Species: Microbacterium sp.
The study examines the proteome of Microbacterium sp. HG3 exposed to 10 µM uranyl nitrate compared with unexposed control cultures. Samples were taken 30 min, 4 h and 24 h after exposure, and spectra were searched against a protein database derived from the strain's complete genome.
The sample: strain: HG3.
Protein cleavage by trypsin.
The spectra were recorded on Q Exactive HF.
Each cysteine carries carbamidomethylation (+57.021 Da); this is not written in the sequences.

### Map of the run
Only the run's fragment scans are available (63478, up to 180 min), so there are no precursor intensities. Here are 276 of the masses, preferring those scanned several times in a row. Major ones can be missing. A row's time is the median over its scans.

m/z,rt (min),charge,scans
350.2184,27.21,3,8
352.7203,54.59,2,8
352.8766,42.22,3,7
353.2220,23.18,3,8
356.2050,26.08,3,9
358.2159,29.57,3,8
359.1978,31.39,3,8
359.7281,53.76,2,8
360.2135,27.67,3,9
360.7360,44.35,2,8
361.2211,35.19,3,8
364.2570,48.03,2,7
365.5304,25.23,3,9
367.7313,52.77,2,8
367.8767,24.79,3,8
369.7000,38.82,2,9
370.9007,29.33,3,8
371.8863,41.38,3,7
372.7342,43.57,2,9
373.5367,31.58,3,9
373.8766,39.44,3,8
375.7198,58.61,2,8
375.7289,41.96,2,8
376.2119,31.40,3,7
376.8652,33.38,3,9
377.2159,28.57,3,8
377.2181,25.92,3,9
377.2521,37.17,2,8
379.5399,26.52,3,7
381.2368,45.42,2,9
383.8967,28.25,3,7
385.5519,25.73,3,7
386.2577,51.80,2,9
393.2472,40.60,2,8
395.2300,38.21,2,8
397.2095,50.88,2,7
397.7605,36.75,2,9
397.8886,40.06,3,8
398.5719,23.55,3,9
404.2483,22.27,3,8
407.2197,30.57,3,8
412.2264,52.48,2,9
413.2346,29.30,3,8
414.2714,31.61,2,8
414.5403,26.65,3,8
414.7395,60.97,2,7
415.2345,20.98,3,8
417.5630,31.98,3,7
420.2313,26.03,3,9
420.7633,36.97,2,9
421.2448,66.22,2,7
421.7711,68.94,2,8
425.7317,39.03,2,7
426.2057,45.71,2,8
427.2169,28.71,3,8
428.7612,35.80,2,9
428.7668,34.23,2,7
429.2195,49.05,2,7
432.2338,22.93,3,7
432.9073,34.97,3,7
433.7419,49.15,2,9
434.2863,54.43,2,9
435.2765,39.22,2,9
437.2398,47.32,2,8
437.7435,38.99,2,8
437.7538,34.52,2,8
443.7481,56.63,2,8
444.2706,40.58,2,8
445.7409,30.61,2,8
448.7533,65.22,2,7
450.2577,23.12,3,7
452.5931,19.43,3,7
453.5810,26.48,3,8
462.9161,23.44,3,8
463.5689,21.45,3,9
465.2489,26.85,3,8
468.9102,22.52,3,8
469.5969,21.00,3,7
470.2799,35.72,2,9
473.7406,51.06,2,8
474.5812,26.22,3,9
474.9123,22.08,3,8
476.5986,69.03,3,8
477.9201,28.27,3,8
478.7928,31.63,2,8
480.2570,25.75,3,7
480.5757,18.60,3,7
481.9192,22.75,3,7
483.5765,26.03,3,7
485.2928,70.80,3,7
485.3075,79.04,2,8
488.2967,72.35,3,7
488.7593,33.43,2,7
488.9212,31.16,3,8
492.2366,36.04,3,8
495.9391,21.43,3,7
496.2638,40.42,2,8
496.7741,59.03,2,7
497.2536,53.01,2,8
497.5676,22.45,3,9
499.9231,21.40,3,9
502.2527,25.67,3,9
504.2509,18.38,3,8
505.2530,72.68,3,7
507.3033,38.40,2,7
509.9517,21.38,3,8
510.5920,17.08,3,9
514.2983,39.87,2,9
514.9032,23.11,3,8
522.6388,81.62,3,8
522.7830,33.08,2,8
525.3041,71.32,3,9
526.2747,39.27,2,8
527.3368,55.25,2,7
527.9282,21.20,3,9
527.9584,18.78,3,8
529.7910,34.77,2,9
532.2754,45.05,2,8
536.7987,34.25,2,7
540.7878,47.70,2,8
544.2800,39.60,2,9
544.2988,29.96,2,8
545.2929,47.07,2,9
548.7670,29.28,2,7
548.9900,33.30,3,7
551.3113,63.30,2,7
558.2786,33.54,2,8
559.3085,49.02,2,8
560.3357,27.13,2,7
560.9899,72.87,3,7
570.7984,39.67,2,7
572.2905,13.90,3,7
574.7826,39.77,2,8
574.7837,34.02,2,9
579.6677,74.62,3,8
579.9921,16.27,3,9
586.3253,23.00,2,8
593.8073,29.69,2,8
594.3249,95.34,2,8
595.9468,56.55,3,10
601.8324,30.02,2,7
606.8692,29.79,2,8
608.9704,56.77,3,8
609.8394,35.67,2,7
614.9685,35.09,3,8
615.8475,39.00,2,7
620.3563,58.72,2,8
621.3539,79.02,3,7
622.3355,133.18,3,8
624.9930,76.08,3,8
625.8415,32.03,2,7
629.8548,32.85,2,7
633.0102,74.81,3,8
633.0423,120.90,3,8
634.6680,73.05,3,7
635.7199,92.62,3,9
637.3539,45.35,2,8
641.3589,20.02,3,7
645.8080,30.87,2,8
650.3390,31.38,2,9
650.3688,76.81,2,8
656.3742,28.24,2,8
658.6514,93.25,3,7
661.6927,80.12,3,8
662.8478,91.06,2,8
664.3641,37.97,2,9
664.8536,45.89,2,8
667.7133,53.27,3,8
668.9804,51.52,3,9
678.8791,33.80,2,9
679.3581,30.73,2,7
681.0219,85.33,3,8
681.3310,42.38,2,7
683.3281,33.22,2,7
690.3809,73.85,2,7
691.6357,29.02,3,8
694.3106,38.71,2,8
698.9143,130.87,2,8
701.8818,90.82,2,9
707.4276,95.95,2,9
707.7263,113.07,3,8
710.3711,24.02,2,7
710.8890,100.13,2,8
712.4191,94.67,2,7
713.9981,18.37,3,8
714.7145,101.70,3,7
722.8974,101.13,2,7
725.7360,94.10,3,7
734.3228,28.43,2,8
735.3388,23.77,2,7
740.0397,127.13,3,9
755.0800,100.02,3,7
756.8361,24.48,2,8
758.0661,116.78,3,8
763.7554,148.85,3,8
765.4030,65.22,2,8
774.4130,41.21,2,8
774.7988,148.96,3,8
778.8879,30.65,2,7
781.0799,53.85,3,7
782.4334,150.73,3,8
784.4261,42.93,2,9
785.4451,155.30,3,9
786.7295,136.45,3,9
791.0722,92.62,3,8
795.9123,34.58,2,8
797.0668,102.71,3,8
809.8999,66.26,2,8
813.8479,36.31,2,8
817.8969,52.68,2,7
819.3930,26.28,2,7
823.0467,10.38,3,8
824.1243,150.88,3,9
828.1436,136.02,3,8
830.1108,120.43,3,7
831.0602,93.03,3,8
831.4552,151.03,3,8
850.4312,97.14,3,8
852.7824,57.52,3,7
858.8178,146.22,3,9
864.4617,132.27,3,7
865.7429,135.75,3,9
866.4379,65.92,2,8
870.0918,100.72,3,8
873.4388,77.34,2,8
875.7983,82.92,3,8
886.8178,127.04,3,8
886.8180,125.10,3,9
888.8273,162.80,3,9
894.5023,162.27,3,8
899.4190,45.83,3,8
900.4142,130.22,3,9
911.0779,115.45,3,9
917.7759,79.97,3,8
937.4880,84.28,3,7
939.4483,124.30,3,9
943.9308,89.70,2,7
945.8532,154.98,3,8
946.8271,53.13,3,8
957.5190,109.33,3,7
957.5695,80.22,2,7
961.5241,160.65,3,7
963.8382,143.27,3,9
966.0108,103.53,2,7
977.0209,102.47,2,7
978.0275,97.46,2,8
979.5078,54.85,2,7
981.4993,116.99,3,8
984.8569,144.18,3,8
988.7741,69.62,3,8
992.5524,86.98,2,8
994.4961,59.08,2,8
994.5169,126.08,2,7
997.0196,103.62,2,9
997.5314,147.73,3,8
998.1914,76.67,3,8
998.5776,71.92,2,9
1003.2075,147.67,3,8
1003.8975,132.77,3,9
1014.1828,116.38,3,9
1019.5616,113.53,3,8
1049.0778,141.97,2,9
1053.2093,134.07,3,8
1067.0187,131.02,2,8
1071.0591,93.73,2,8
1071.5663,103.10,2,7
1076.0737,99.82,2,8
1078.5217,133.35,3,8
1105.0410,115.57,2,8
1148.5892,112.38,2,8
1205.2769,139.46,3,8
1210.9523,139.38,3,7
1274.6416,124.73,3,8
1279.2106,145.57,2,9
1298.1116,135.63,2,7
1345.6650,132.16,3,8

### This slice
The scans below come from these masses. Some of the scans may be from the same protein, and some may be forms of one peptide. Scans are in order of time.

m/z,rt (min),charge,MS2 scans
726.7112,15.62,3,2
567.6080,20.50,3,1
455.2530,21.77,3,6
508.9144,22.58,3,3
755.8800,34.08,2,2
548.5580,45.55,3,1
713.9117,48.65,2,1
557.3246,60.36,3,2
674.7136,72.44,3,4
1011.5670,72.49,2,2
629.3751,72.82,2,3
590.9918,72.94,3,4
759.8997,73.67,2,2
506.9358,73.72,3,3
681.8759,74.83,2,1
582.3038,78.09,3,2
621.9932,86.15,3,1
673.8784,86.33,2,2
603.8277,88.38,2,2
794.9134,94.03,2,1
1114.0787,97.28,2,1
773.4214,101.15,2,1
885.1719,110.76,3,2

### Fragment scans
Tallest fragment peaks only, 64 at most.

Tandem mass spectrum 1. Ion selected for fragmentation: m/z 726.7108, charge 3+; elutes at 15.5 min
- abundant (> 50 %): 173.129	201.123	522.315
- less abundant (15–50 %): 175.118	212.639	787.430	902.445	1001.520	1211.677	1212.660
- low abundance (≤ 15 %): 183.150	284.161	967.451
ID: TVTAHSNAGQPLVDHQPHLR - 90%
Fragment assignments: [(173.129, "a2"), (175.118, "y1"), (201.123, "b2"), (284.161, "b3-H2O"), (522.315, "y4"), (787.430, "y6"), (902.445, "y7"), (967.451, "b10"), (1001.520, "y8"), (1211.677, "y10")]

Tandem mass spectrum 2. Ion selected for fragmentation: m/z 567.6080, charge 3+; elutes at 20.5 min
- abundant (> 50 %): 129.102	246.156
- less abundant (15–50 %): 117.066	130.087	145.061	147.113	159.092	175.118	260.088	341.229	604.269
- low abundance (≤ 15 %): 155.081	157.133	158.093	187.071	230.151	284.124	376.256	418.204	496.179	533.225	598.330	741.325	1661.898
ID: unidentified

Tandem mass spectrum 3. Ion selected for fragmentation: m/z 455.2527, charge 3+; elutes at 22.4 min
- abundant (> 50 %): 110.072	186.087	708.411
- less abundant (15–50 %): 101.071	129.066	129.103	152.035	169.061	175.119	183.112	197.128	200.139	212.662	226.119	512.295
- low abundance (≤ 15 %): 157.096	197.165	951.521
ID: GQQVGSVPVHSLR - 90%
Fragment assignments: [(101.071, "immonium Q"), (110.072, "immonium H"), (129.103, "internal-VG-CO"), (157.096, "internal-VG"), (169.061, "b2-NH3"), (175.119, "y1"), (186.087, "b2"), (197.128, "internal-VP"), (512.295, "y4"), (708.411, "y6"), (951.521, "y9")]

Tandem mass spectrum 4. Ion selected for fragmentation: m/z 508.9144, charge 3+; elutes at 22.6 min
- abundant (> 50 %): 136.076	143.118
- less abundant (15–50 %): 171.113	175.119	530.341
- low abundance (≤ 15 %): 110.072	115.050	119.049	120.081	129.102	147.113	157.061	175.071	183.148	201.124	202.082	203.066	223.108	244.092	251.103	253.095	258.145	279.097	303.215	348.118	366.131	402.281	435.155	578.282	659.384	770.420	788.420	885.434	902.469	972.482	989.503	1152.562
ID: GLSDYSNEEGAVKR - 99%
Fragment assignments: [(136.076, "immonium Y"), (143.118, "a2"), (171.113, "b2"), (175.071, "internal-SD-CO"), (175.119, "y1"), (201.124, "internal-LS"), (202.082, "internal-SN"), (203.066, "internal-SD"), (223.108, "internal-YS-CO"), (244.092, "internal-NE"), (251.103, "internal-YS"), (258.145, "b3"), (279.097, "internal-DY"), (303.215, "y2"), (348.118, "internal-SDY-H2O"), (366.131, "internal-SDY"), (402.281, "y3"), (530.341, "y5"), (659.384, "y6"), (770.420, "y7-H2O"), (788.420, "y7"), (885.434, "y8-NH3"), (902.469, "y8"), (972.482, "y9-NH3"), (989.503, "y9"), (1152.562, "y10")]

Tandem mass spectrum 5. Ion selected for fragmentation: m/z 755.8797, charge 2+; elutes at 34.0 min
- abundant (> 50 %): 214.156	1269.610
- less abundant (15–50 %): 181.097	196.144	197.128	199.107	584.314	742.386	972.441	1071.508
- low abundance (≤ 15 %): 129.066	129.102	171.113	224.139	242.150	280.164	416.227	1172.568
ID: QIPTVDDSAPAPGSR - 99%
Fragment assignments: [(171.113, "internal-PT-CO"), (181.097, "internal-PT-H2O"), (199.107, "internal-PT"), (214.156, "a2"), (224.139, "b2-H2O"), (242.150, "b2"), (416.227, "y4"), (584.314, "y6"), (742.386, "y8"), (972.441, "y10"), (1071.508, "y11"), (1269.610, "y13")]

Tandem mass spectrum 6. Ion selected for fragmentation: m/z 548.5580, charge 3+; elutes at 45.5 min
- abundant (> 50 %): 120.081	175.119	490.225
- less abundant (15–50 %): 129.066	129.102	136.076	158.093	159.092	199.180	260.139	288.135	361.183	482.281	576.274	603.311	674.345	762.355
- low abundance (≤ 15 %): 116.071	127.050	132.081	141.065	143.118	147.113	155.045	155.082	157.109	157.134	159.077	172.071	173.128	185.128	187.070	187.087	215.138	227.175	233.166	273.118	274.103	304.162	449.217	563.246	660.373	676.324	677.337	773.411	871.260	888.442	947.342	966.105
ID: unidentified

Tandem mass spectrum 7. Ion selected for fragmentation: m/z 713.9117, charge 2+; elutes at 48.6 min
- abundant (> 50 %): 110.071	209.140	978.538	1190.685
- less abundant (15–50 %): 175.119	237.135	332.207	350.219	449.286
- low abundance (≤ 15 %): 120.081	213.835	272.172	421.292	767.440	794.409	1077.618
ID: HVLVPNPIAPVDR - 85%
Fragment assignments: [(110.071, "immonium H"), (175.119, "y1"), (209.140, "a2"), (237.135, "b2"), (332.207, "b3-H2O"), (350.219, "b3"), (421.292, "a4"), (449.286, "b4"), (767.440, "y7"), (978.538, "y9"), (1190.685, "y11")]

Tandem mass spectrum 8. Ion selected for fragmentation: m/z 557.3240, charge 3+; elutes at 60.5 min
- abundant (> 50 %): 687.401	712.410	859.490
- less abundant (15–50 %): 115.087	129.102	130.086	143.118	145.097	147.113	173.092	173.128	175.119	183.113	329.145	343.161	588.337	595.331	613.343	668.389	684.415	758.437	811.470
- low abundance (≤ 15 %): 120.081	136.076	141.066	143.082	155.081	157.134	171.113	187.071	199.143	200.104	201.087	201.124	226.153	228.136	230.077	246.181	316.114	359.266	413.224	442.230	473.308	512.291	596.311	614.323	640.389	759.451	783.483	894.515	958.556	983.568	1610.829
ID: AANRVTVVTAVDNLVK - 99%
Fragment assignments: [(115.087, "a2"), (129.102, "y1-H2O"), (130.086, "y1-NH3"), (143.082, "b2"), (143.118, "internal-AV-CO"), (145.097, "internal-TA-CO"), (147.113, "y1"), (155.081, "internal-TA-H2O"), (171.113, "internal-AV"), (173.092, "internal-TA"), (173.128, "internal-VT-CO"), (183.113, "internal-VT-H2O"), (199.143, "internal-VV"), (201.124, "internal-VT"), (228.136, "internal-NL"), (230.077, "internal-DN"), (246.181, "y2"), (329.145, "internal-VDN"), (343.161, "internal-DNL"), (359.266, "y3"), (413.224, "b4"), (442.230, "internal-VDNL"), (473.308, "y4"), (512.291, "b5"), (588.337, "y5"), (595.331, "b6-H2O"), (596.311, "b6-NH3"), (613.343, "b6"), (684.415, "a7"), (687.401, "y6"), (712.410, "b7"), (758.437, "y7"), (783.483, "a8"), (811.470, "b8"), (859.490, "y8"), (894.515, "b9-H2O"), (958.556, "y9"), (983.568, "b10")]

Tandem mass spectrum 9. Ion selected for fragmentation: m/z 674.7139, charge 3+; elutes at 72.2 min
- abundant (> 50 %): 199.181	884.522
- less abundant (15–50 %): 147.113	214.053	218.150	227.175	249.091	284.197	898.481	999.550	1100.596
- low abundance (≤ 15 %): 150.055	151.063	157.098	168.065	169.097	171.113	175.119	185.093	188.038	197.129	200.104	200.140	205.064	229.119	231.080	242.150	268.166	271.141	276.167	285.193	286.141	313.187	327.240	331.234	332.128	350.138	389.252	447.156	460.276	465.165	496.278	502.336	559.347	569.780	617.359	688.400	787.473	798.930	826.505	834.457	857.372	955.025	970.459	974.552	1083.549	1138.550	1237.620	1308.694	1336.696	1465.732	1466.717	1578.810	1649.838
ID: ILGAAAEEGRDLPAVVELAK - 99%
Fragment assignments: [(147.113, "y1"), (199.181, "a2"), (200.104, "internal-GAA"), (200.140, "y2-H2O"), (218.150, "y2"), (227.175, "b2"), (242.150, "internal-LGA"), (268.166, "internal-PAV"), (271.141, "internal-GAAA"), (284.197, "b3"), (313.187, "internal-LGAA"), (331.234, "y3"), (460.276, "y4"), (496.278, "internal-PAVVE"), (559.347, "y5"), (798.930, "y15 2+"), (826.505, "y8"), (834.457, "y16 2+"), (898.481, "y18 2+"), (955.025, "y19 2+"), (1083.549, "b11")]
Probably co-isolated: TM(+15.99)TDPVADLLTR [z=2] - y1 175.119, b2 249.091, y2 276.167, b3 350.138, y3 389.252, b4 465.165, y4 502.336, y5 617.359, y6 688.400, y7 787.473, y8 884.522, y9 999.550, y10 1100.596

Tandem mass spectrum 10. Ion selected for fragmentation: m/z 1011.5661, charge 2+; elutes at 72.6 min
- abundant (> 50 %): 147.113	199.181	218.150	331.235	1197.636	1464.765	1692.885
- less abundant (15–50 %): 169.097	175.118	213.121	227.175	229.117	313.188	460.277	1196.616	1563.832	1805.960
The same neutral mass as scan 9, in a different charge state and at about the same time. Shared peaks include scan 9's b2, y1, y2, y3 and y4.
ID: ILGAAAEEGRDLPAVVELAK - 90%
Fragment assignments: [(147.113, "y1"), (169.097, "internal-PA"), (199.181, "a2"), (218.150, "y2"), (227.175, "b2"), (229.117, "internal-DL"), (313.188, "internal-LGAA"), (331.235, "y3"), (460.277, "y4"), (1196.616, "b12")]

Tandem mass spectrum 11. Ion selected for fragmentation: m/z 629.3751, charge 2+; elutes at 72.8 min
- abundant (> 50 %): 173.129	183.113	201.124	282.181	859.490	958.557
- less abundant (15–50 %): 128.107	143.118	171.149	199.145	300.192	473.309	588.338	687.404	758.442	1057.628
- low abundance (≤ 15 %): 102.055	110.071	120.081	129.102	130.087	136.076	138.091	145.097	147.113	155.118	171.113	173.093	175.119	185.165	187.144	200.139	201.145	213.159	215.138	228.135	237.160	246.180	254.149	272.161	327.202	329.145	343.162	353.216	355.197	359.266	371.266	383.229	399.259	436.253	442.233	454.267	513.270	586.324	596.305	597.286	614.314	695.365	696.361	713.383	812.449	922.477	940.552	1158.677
Compared with scan 8, this peptide measures about 412.21 Da lighter. Recurring here: that scan's y2, y3, y4, y5, y6, y7, y8 and y9. Moved by the same mass: that scan's b6 to 201.124 (b2 here), b7 to 300.192 (b3 here), b8 to 399.259 (b4 here).
ID: VTVVTAVDNLVK - 99%
Fragment assignments: [(129.102, "y1-H2O"), (130.087, "y1-NH3"), (143.118, "internal-AV-CO"), (145.097, "internal-TA-CO"), (147.113, "y1"), (171.113, "internal-AV"), (171.149, "internal-VV-CO"), (173.093, "internal-TA"), (173.129, "a2"), (183.113, "b2-H2O"), (185.165, "internal-LV-CO"), (199.145, "internal-VV"), (200.139, "internal-NL-CO"), (201.124, "b2"), (201.145, "internal-NL-CO isotope"), (213.159, "internal-LV"), (228.135, "internal-NL"), (246.180, "y2"), (254.149, "internal-VTA-H2O"), (272.161, "internal-VTA"), (282.181, "b3-H2O"), (300.192, "b3"), (327.202, "internal-NLV"), (329.145, "internal-VDN"), (343.162, "internal-DNL"), (359.266, "y3"), (371.266, "a4"), (399.259, "b4"), (442.233, "internal-VDNL"), (473.309, "y4"), (588.338, "y5"), (687.404, "y6"), (758.442, "y7"), (859.490, "y8"), (940.552, "y9-H2O"), (958.557, "y9"), (1057.628, "y10"), (1158.677, "y11")]

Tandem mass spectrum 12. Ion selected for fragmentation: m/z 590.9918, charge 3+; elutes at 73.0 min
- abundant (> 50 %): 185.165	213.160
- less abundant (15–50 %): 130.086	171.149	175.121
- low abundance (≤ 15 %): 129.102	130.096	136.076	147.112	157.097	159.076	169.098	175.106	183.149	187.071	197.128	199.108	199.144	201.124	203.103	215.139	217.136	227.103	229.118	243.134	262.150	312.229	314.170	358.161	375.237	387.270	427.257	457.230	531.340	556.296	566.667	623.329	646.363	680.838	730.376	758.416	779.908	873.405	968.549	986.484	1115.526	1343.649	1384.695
ID: LVVVDLEIEDDRISR - 99%
Fragment assignments: [(171.149, "internal-VV-CO"), (175.121, "y1"), (185.165, "a2"), (199.144, "internal-VV"), (201.124, "internal-IS"), (213.160, "b2"), (215.139, "internal-LE-CO"), (229.118, "internal-DL"), (243.134, "internal-LE"), (262.150, "y2"), (312.229, "b3"), (314.170, "internal-VVD"), (358.161, "internal-DLE"), (375.237, "y3"), (427.257, "internal-VVDL"), (457.230, "internal-VDLE"), (531.340, "y4"), (623.329, "y10 2+"), (646.363, "y5"), (680.838, "y11 2+"), (730.376, "y12 2+"), (779.908, "y13 2+"), (873.405, "y7-NH3"), (986.484, "y8-NH3"), (1115.526, "y9-NH3"), (1343.649, "y11-NH3")]

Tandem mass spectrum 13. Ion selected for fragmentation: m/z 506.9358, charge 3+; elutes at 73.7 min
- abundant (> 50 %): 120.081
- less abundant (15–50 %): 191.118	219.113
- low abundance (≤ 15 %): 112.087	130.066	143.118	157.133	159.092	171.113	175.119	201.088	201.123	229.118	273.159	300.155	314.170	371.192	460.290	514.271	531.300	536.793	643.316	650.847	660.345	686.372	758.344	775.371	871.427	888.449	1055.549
ID: FAVEALIDEARER - 99%
Fragment assignments: [(112.087, "immonium R-NH3"), (120.081, "immonium F"), (143.118, "internal-AV-CO"), (171.113, "internal-AV"), (175.119, "y1"), (191.118, "a2"), (201.088, "internal-EA"), (201.123, "internal-VE-CO"), (219.113, "b2"), (229.118, "internal-VE"), (300.155, "internal-AVE"), (314.170, "internal-EAL"), (371.192, "internal-AVEA"), (514.271, "y4-NH3"), (531.300, "y4"), (536.793, "y9 2+"), (643.316, "y5-NH3"), (650.847, "y11 2+"), (660.345, "y5"), (686.372, "y12 2+"), (758.344, "y6-NH3"), (775.371, "y6"), (871.427, "y7-NH3"), (888.449, "y7"), (1055.549, "y9-NH3")]

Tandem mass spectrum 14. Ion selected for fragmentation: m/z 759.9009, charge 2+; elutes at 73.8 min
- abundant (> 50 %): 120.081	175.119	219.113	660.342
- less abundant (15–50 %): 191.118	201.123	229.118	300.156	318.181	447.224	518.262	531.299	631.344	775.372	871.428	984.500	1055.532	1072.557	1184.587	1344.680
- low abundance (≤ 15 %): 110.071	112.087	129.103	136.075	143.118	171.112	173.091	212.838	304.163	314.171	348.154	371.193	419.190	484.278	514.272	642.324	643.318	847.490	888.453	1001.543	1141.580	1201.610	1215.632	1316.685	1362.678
The same neutral mass as scan 13, at another charge and at about the same time. The peaks in common include scan 13's b2, y1, y4, y5, y6 and y7.
ID: FAVEALIDEARER - 99%
Fragment assignments: [(112.087, "immonium R-NH3"), (120.081, "immonium F"), (143.118, "internal-AV-CO"), (171.112, "internal-AV"), (175.119, "y1"), (191.118, "a2"), (201.123, "internal-VE-CO"), (219.113, "b2"), (229.118, "internal-VE"), (300.156, "internal-AVE"), (304.163, "y2"), (314.171, "internal-EAL"), (318.181, "b3"), (371.193, "internal-AVEA"), (447.224, "b4"), (514.272, "y4-NH3"), (518.262, "b5"), (531.299, "y4"), (631.344, "b6"), (642.324, "y5-H2O"), (643.318, "y5-NH3"), (660.342, "y5"), (775.372, "y6"), (871.428, "y7-NH3"), (888.453, "y7"), (984.500, "y8-NH3"), (1001.543, "y8"), (1184.587, "y10-NH3"), (1201.610, "y10"), (1215.632, "b11"), (1316.685, "a12"), (1344.680, "b12")]

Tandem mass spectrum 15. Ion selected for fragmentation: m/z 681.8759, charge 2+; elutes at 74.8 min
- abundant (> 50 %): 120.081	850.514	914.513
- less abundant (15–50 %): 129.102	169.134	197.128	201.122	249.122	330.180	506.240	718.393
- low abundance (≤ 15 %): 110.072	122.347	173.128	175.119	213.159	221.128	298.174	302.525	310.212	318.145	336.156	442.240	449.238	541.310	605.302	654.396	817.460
ID: ISFTPVLVPM(+15.99)SR - 98%
Fragment assignments: [(120.081, "immonium F"), (169.134, "internal-PV-CO"), (173.128, "a2"), (175.119, "y1"), (197.128, "internal-PV"), (201.122, "b2"), (213.159, "internal-VL"), (221.128, "internal-FT-CO"), (249.122, "internal-FT"), (298.174, "internal-TPV"), (310.212, "internal-PVL"), (318.145, "internal-SFT-H2O"), (330.180, "b3-H2O"), (336.156, "internal-SFT"), (442.240, "y4-CH4SO"), (449.238, "b4"), (506.240, "y4"), (541.310, "y5-CH4SO"), (605.302, "y5"), (654.396, "y6-CH4SO"), (718.393, "y6"), (817.460, "y7"), (850.514, "y8-CH4SO"), (914.513, "y8")]

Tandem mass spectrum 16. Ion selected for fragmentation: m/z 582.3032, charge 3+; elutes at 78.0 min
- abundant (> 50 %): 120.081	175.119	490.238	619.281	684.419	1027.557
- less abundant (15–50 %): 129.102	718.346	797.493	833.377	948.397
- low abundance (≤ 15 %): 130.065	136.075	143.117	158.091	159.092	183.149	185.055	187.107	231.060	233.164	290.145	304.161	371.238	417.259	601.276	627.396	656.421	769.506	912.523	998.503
ID: LFRPLGIDDVEWER - 99%
Fragment assignments: [(120.081, "immonium F"), (158.091, "y1-NH3"), (159.092, "immonium W"), (175.119, "y1"), (231.060, "internal-DD"), (233.164, "a2"), (304.161, "y2"), (417.259, "b3"), (490.238, "y3"), (601.276, "y4-H2O"), (619.281, "y4"), (627.396, "b5"), (656.421, "a6"), (684.419, "b6"), (718.346, "y5"), (769.506, "a7"), (797.493, "b7"), (833.377, "y6"), (912.523, "b8"), (948.397, "y7"), (1027.557, "b9")]

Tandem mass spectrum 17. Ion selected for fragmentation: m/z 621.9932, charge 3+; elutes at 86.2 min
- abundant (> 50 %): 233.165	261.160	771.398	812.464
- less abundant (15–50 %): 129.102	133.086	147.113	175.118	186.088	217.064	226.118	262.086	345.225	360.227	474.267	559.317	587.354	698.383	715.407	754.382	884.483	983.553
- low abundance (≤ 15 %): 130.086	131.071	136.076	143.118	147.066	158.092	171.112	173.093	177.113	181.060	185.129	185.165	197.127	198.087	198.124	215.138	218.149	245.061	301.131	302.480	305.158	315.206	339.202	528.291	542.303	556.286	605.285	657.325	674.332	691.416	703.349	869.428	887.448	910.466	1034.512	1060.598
ID: LASHFFTTFPQLEGLR - 90%
Fragment assignments: [(158.092, "y1-NH3"), (175.118, "y1"), (185.129, "b2"), (339.202, "internal-PQL"), (345.225, "y3"), (474.267, "y4"), (528.291, "a5"), (556.286, "b5"), (587.354, "y5"), (698.383, "y6-NH3"), (703.349, "b6"), (715.407, "y6"), (812.464, "y7"), (887.448, "b8-H2O"), (1034.512, "b9-H2O"), (1060.598, "y9")]
Probably co-isolated: FLVLPDGDVLR [z=2] - b2 261.160, b3 360.227, y5 559.317, y7 771.398, y8 884.483, y9 983.553

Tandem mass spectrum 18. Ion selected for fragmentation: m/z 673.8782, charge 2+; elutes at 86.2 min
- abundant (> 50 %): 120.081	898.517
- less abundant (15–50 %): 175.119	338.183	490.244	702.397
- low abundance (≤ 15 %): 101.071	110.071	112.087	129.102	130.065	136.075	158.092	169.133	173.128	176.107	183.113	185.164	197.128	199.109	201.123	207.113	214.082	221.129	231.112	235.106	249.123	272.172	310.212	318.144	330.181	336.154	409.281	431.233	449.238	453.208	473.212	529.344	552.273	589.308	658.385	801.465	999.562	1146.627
Against scan 15, this peptide measures about 16.00 Da lighter. Shared peaks include that scan's b2, b4 and y1. Moved by the same mass: scan 15's y4 to 490.244, y5 to 589.308, y6 to 702.397, y7 to 801.465, y8 to 898.517.
ID: ISFTPVLVPMSR - 95%
Fragment assignments: [(112.087, "immonium R-NH3"), (120.081, "immonium F"), (158.092, "y1-NH3"), (169.133, "internal-PV-CO"), (173.128, "a2"), (175.119, "y1"), (183.113, "b2-H2O"), (197.128, "internal-PV"), (199.109, "internal-TP"), (201.123, "b2"), (207.113, "internal-SF-CO"), (221.129, "internal-FT-CO"), (231.112, "internal-FT-H2O"), (235.106, "internal-SF"), (249.123, "internal-FT"), (310.212, "internal-PVL"), (318.144, "internal-SFT-H2O"), (330.181, "b3-H2O"), (336.154, "internal-SFT"), (409.281, "internal-PVLV"), (431.233, "b4-H2O"), (449.238, "b4"), (473.212, "y4-NH3"), (490.244, "y4"), (589.308, "y5"), (702.397, "y6"), (801.465, "y7"), (898.517, "y8"), (999.562, "y9"), (1146.627, "y10")]

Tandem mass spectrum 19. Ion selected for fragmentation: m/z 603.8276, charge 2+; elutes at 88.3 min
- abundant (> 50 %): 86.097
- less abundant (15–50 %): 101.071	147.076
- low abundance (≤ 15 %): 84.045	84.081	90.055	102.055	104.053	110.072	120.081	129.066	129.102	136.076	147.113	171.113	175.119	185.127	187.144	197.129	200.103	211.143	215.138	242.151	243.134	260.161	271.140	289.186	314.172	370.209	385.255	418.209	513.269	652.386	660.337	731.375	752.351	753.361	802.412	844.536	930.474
ID: unknown

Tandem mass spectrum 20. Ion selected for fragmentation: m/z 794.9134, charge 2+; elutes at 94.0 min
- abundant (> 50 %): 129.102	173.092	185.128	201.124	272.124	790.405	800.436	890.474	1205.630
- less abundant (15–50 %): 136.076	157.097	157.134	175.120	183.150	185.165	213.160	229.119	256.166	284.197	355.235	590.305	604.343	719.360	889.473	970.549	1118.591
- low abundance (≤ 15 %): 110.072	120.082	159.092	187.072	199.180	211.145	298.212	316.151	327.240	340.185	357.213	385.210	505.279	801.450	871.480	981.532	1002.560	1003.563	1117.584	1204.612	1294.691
ID: GVDISDLVADVGTTAR - 99%
Fragment assignments: [(129.102, "a2"), (157.097, "b2"), (175.120, "y1"), (272.124, "b3"), (284.197, "internal-LVA"), (316.151, "internal-DIS"), (357.213, "a4"), (385.210, "b4"), (505.279, "y5"), (604.343, "y6"), (719.360, "y7"), (790.405, "y8"), (889.473, "y9"), (1002.560, "y10"), (1003.563, "y10 isotope"), (1117.584, "y11"), (1204.612, "y12")]

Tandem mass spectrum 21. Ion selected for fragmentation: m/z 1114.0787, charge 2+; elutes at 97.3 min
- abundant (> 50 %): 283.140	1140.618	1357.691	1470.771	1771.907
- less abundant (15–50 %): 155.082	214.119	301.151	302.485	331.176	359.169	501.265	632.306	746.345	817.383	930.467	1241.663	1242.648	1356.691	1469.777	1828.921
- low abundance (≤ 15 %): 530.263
ID: VNSVGPGFIDTPLLANMGPEAK - 99%
Fragment assignments: [(155.082, "internal-GP"), (214.119, "b2"), (283.140, "b3-H2O"), (301.151, "b3"), (501.265, "y5"), (530.263, "internal-PGFID"), (632.306, "y6"), (746.345, "y7"), (817.383, "y8"), (930.467, "y9"), (1140.618, "y11"), (1241.663, "y12"), (1356.691, "y13"), (1357.691, "y13 isotope"), (1469.777, "y14")]

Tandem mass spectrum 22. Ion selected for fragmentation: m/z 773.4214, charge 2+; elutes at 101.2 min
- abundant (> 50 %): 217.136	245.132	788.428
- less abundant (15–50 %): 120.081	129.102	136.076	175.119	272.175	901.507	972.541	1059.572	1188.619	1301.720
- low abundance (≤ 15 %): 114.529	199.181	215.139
ID: MLLESAIGLVESGAR - 99%
Fragment assignments: [(175.119, "y1"), (217.136, "a2"), (245.132, "b2"), (788.428, "y8"), (901.507, "y9"), (972.541, "y10"), (1059.572, "y11"), (1188.619, "y12"), (1301.720, "y13")]

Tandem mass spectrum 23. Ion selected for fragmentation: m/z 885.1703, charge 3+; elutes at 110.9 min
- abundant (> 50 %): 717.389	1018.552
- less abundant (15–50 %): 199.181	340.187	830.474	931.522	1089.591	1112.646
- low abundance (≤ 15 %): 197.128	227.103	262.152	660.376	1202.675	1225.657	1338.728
ID: ILPQELHLPAPEILASTLGAEVVSR - 90%
Fragment assignments: [(199.181, "a2"), (227.103, "internal-PE"), (262.152, "y2"), (340.187, "internal-PEI"), (717.389, "y7"), (830.474, "y8"), (931.522, "y9"), (1018.552, "y10"), (1089.591, "y11"), (1112.646, "b10"), (1202.675, "y12")]

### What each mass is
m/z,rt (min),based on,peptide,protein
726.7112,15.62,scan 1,TVTAHSNAGQPLVDHQPHLR,argC
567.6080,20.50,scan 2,no label,-
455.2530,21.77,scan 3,GQQVGSVPVHSLR,-
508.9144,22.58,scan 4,GLSDYSNEEGAVKR,-
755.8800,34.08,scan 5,QIPTVDDSAPAPGSR,-
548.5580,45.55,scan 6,no label,-
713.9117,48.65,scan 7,HVLVPNPIAPVDR,-
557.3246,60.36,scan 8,AANRVTVVTAVDNLVK,argC
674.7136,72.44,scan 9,ILGAAAEEGRDLPAVVELAK,-
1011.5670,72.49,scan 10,ILGAAAEEGRDLPAVVELAK,-
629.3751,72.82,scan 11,VTVVTAVDNLVK,argC
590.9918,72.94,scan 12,LVVVDLEIEDDRISR,-
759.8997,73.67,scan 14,FAVEALIDEARER,-
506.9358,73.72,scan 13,FAVEALIDEARER,-
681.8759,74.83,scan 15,ISFTPVLVPM(+15.99)SR,argC
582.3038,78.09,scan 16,LFRPLGIDDVEWER,-
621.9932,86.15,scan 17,LASHFFTTFPQLEGLR,FAD-dependent oxidoreductase (A0AAD3X4I5)
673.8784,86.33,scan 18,ISFTPVLVPMSR,argC
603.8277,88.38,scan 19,no label,-
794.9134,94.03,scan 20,GVDISDLVADVGTTAR,-
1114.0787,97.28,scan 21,VNSVGPGFIDTPLLANMGPEAK,-
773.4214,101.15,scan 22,MLLESAIGLVESGAR,-
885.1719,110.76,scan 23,ILPQELHLPAPEILASTLGAEVVSR,-

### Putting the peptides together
- Scans 1, 8, 11, 15 and 18: 4 peptides of N-acetyl-gamma-glutamyl-phosphate reductase (argC, A0ACD4BA41, Microbacterium maritypicum). These scans cover residues 32-51, 233-244 and 306-321 of its 350 residues.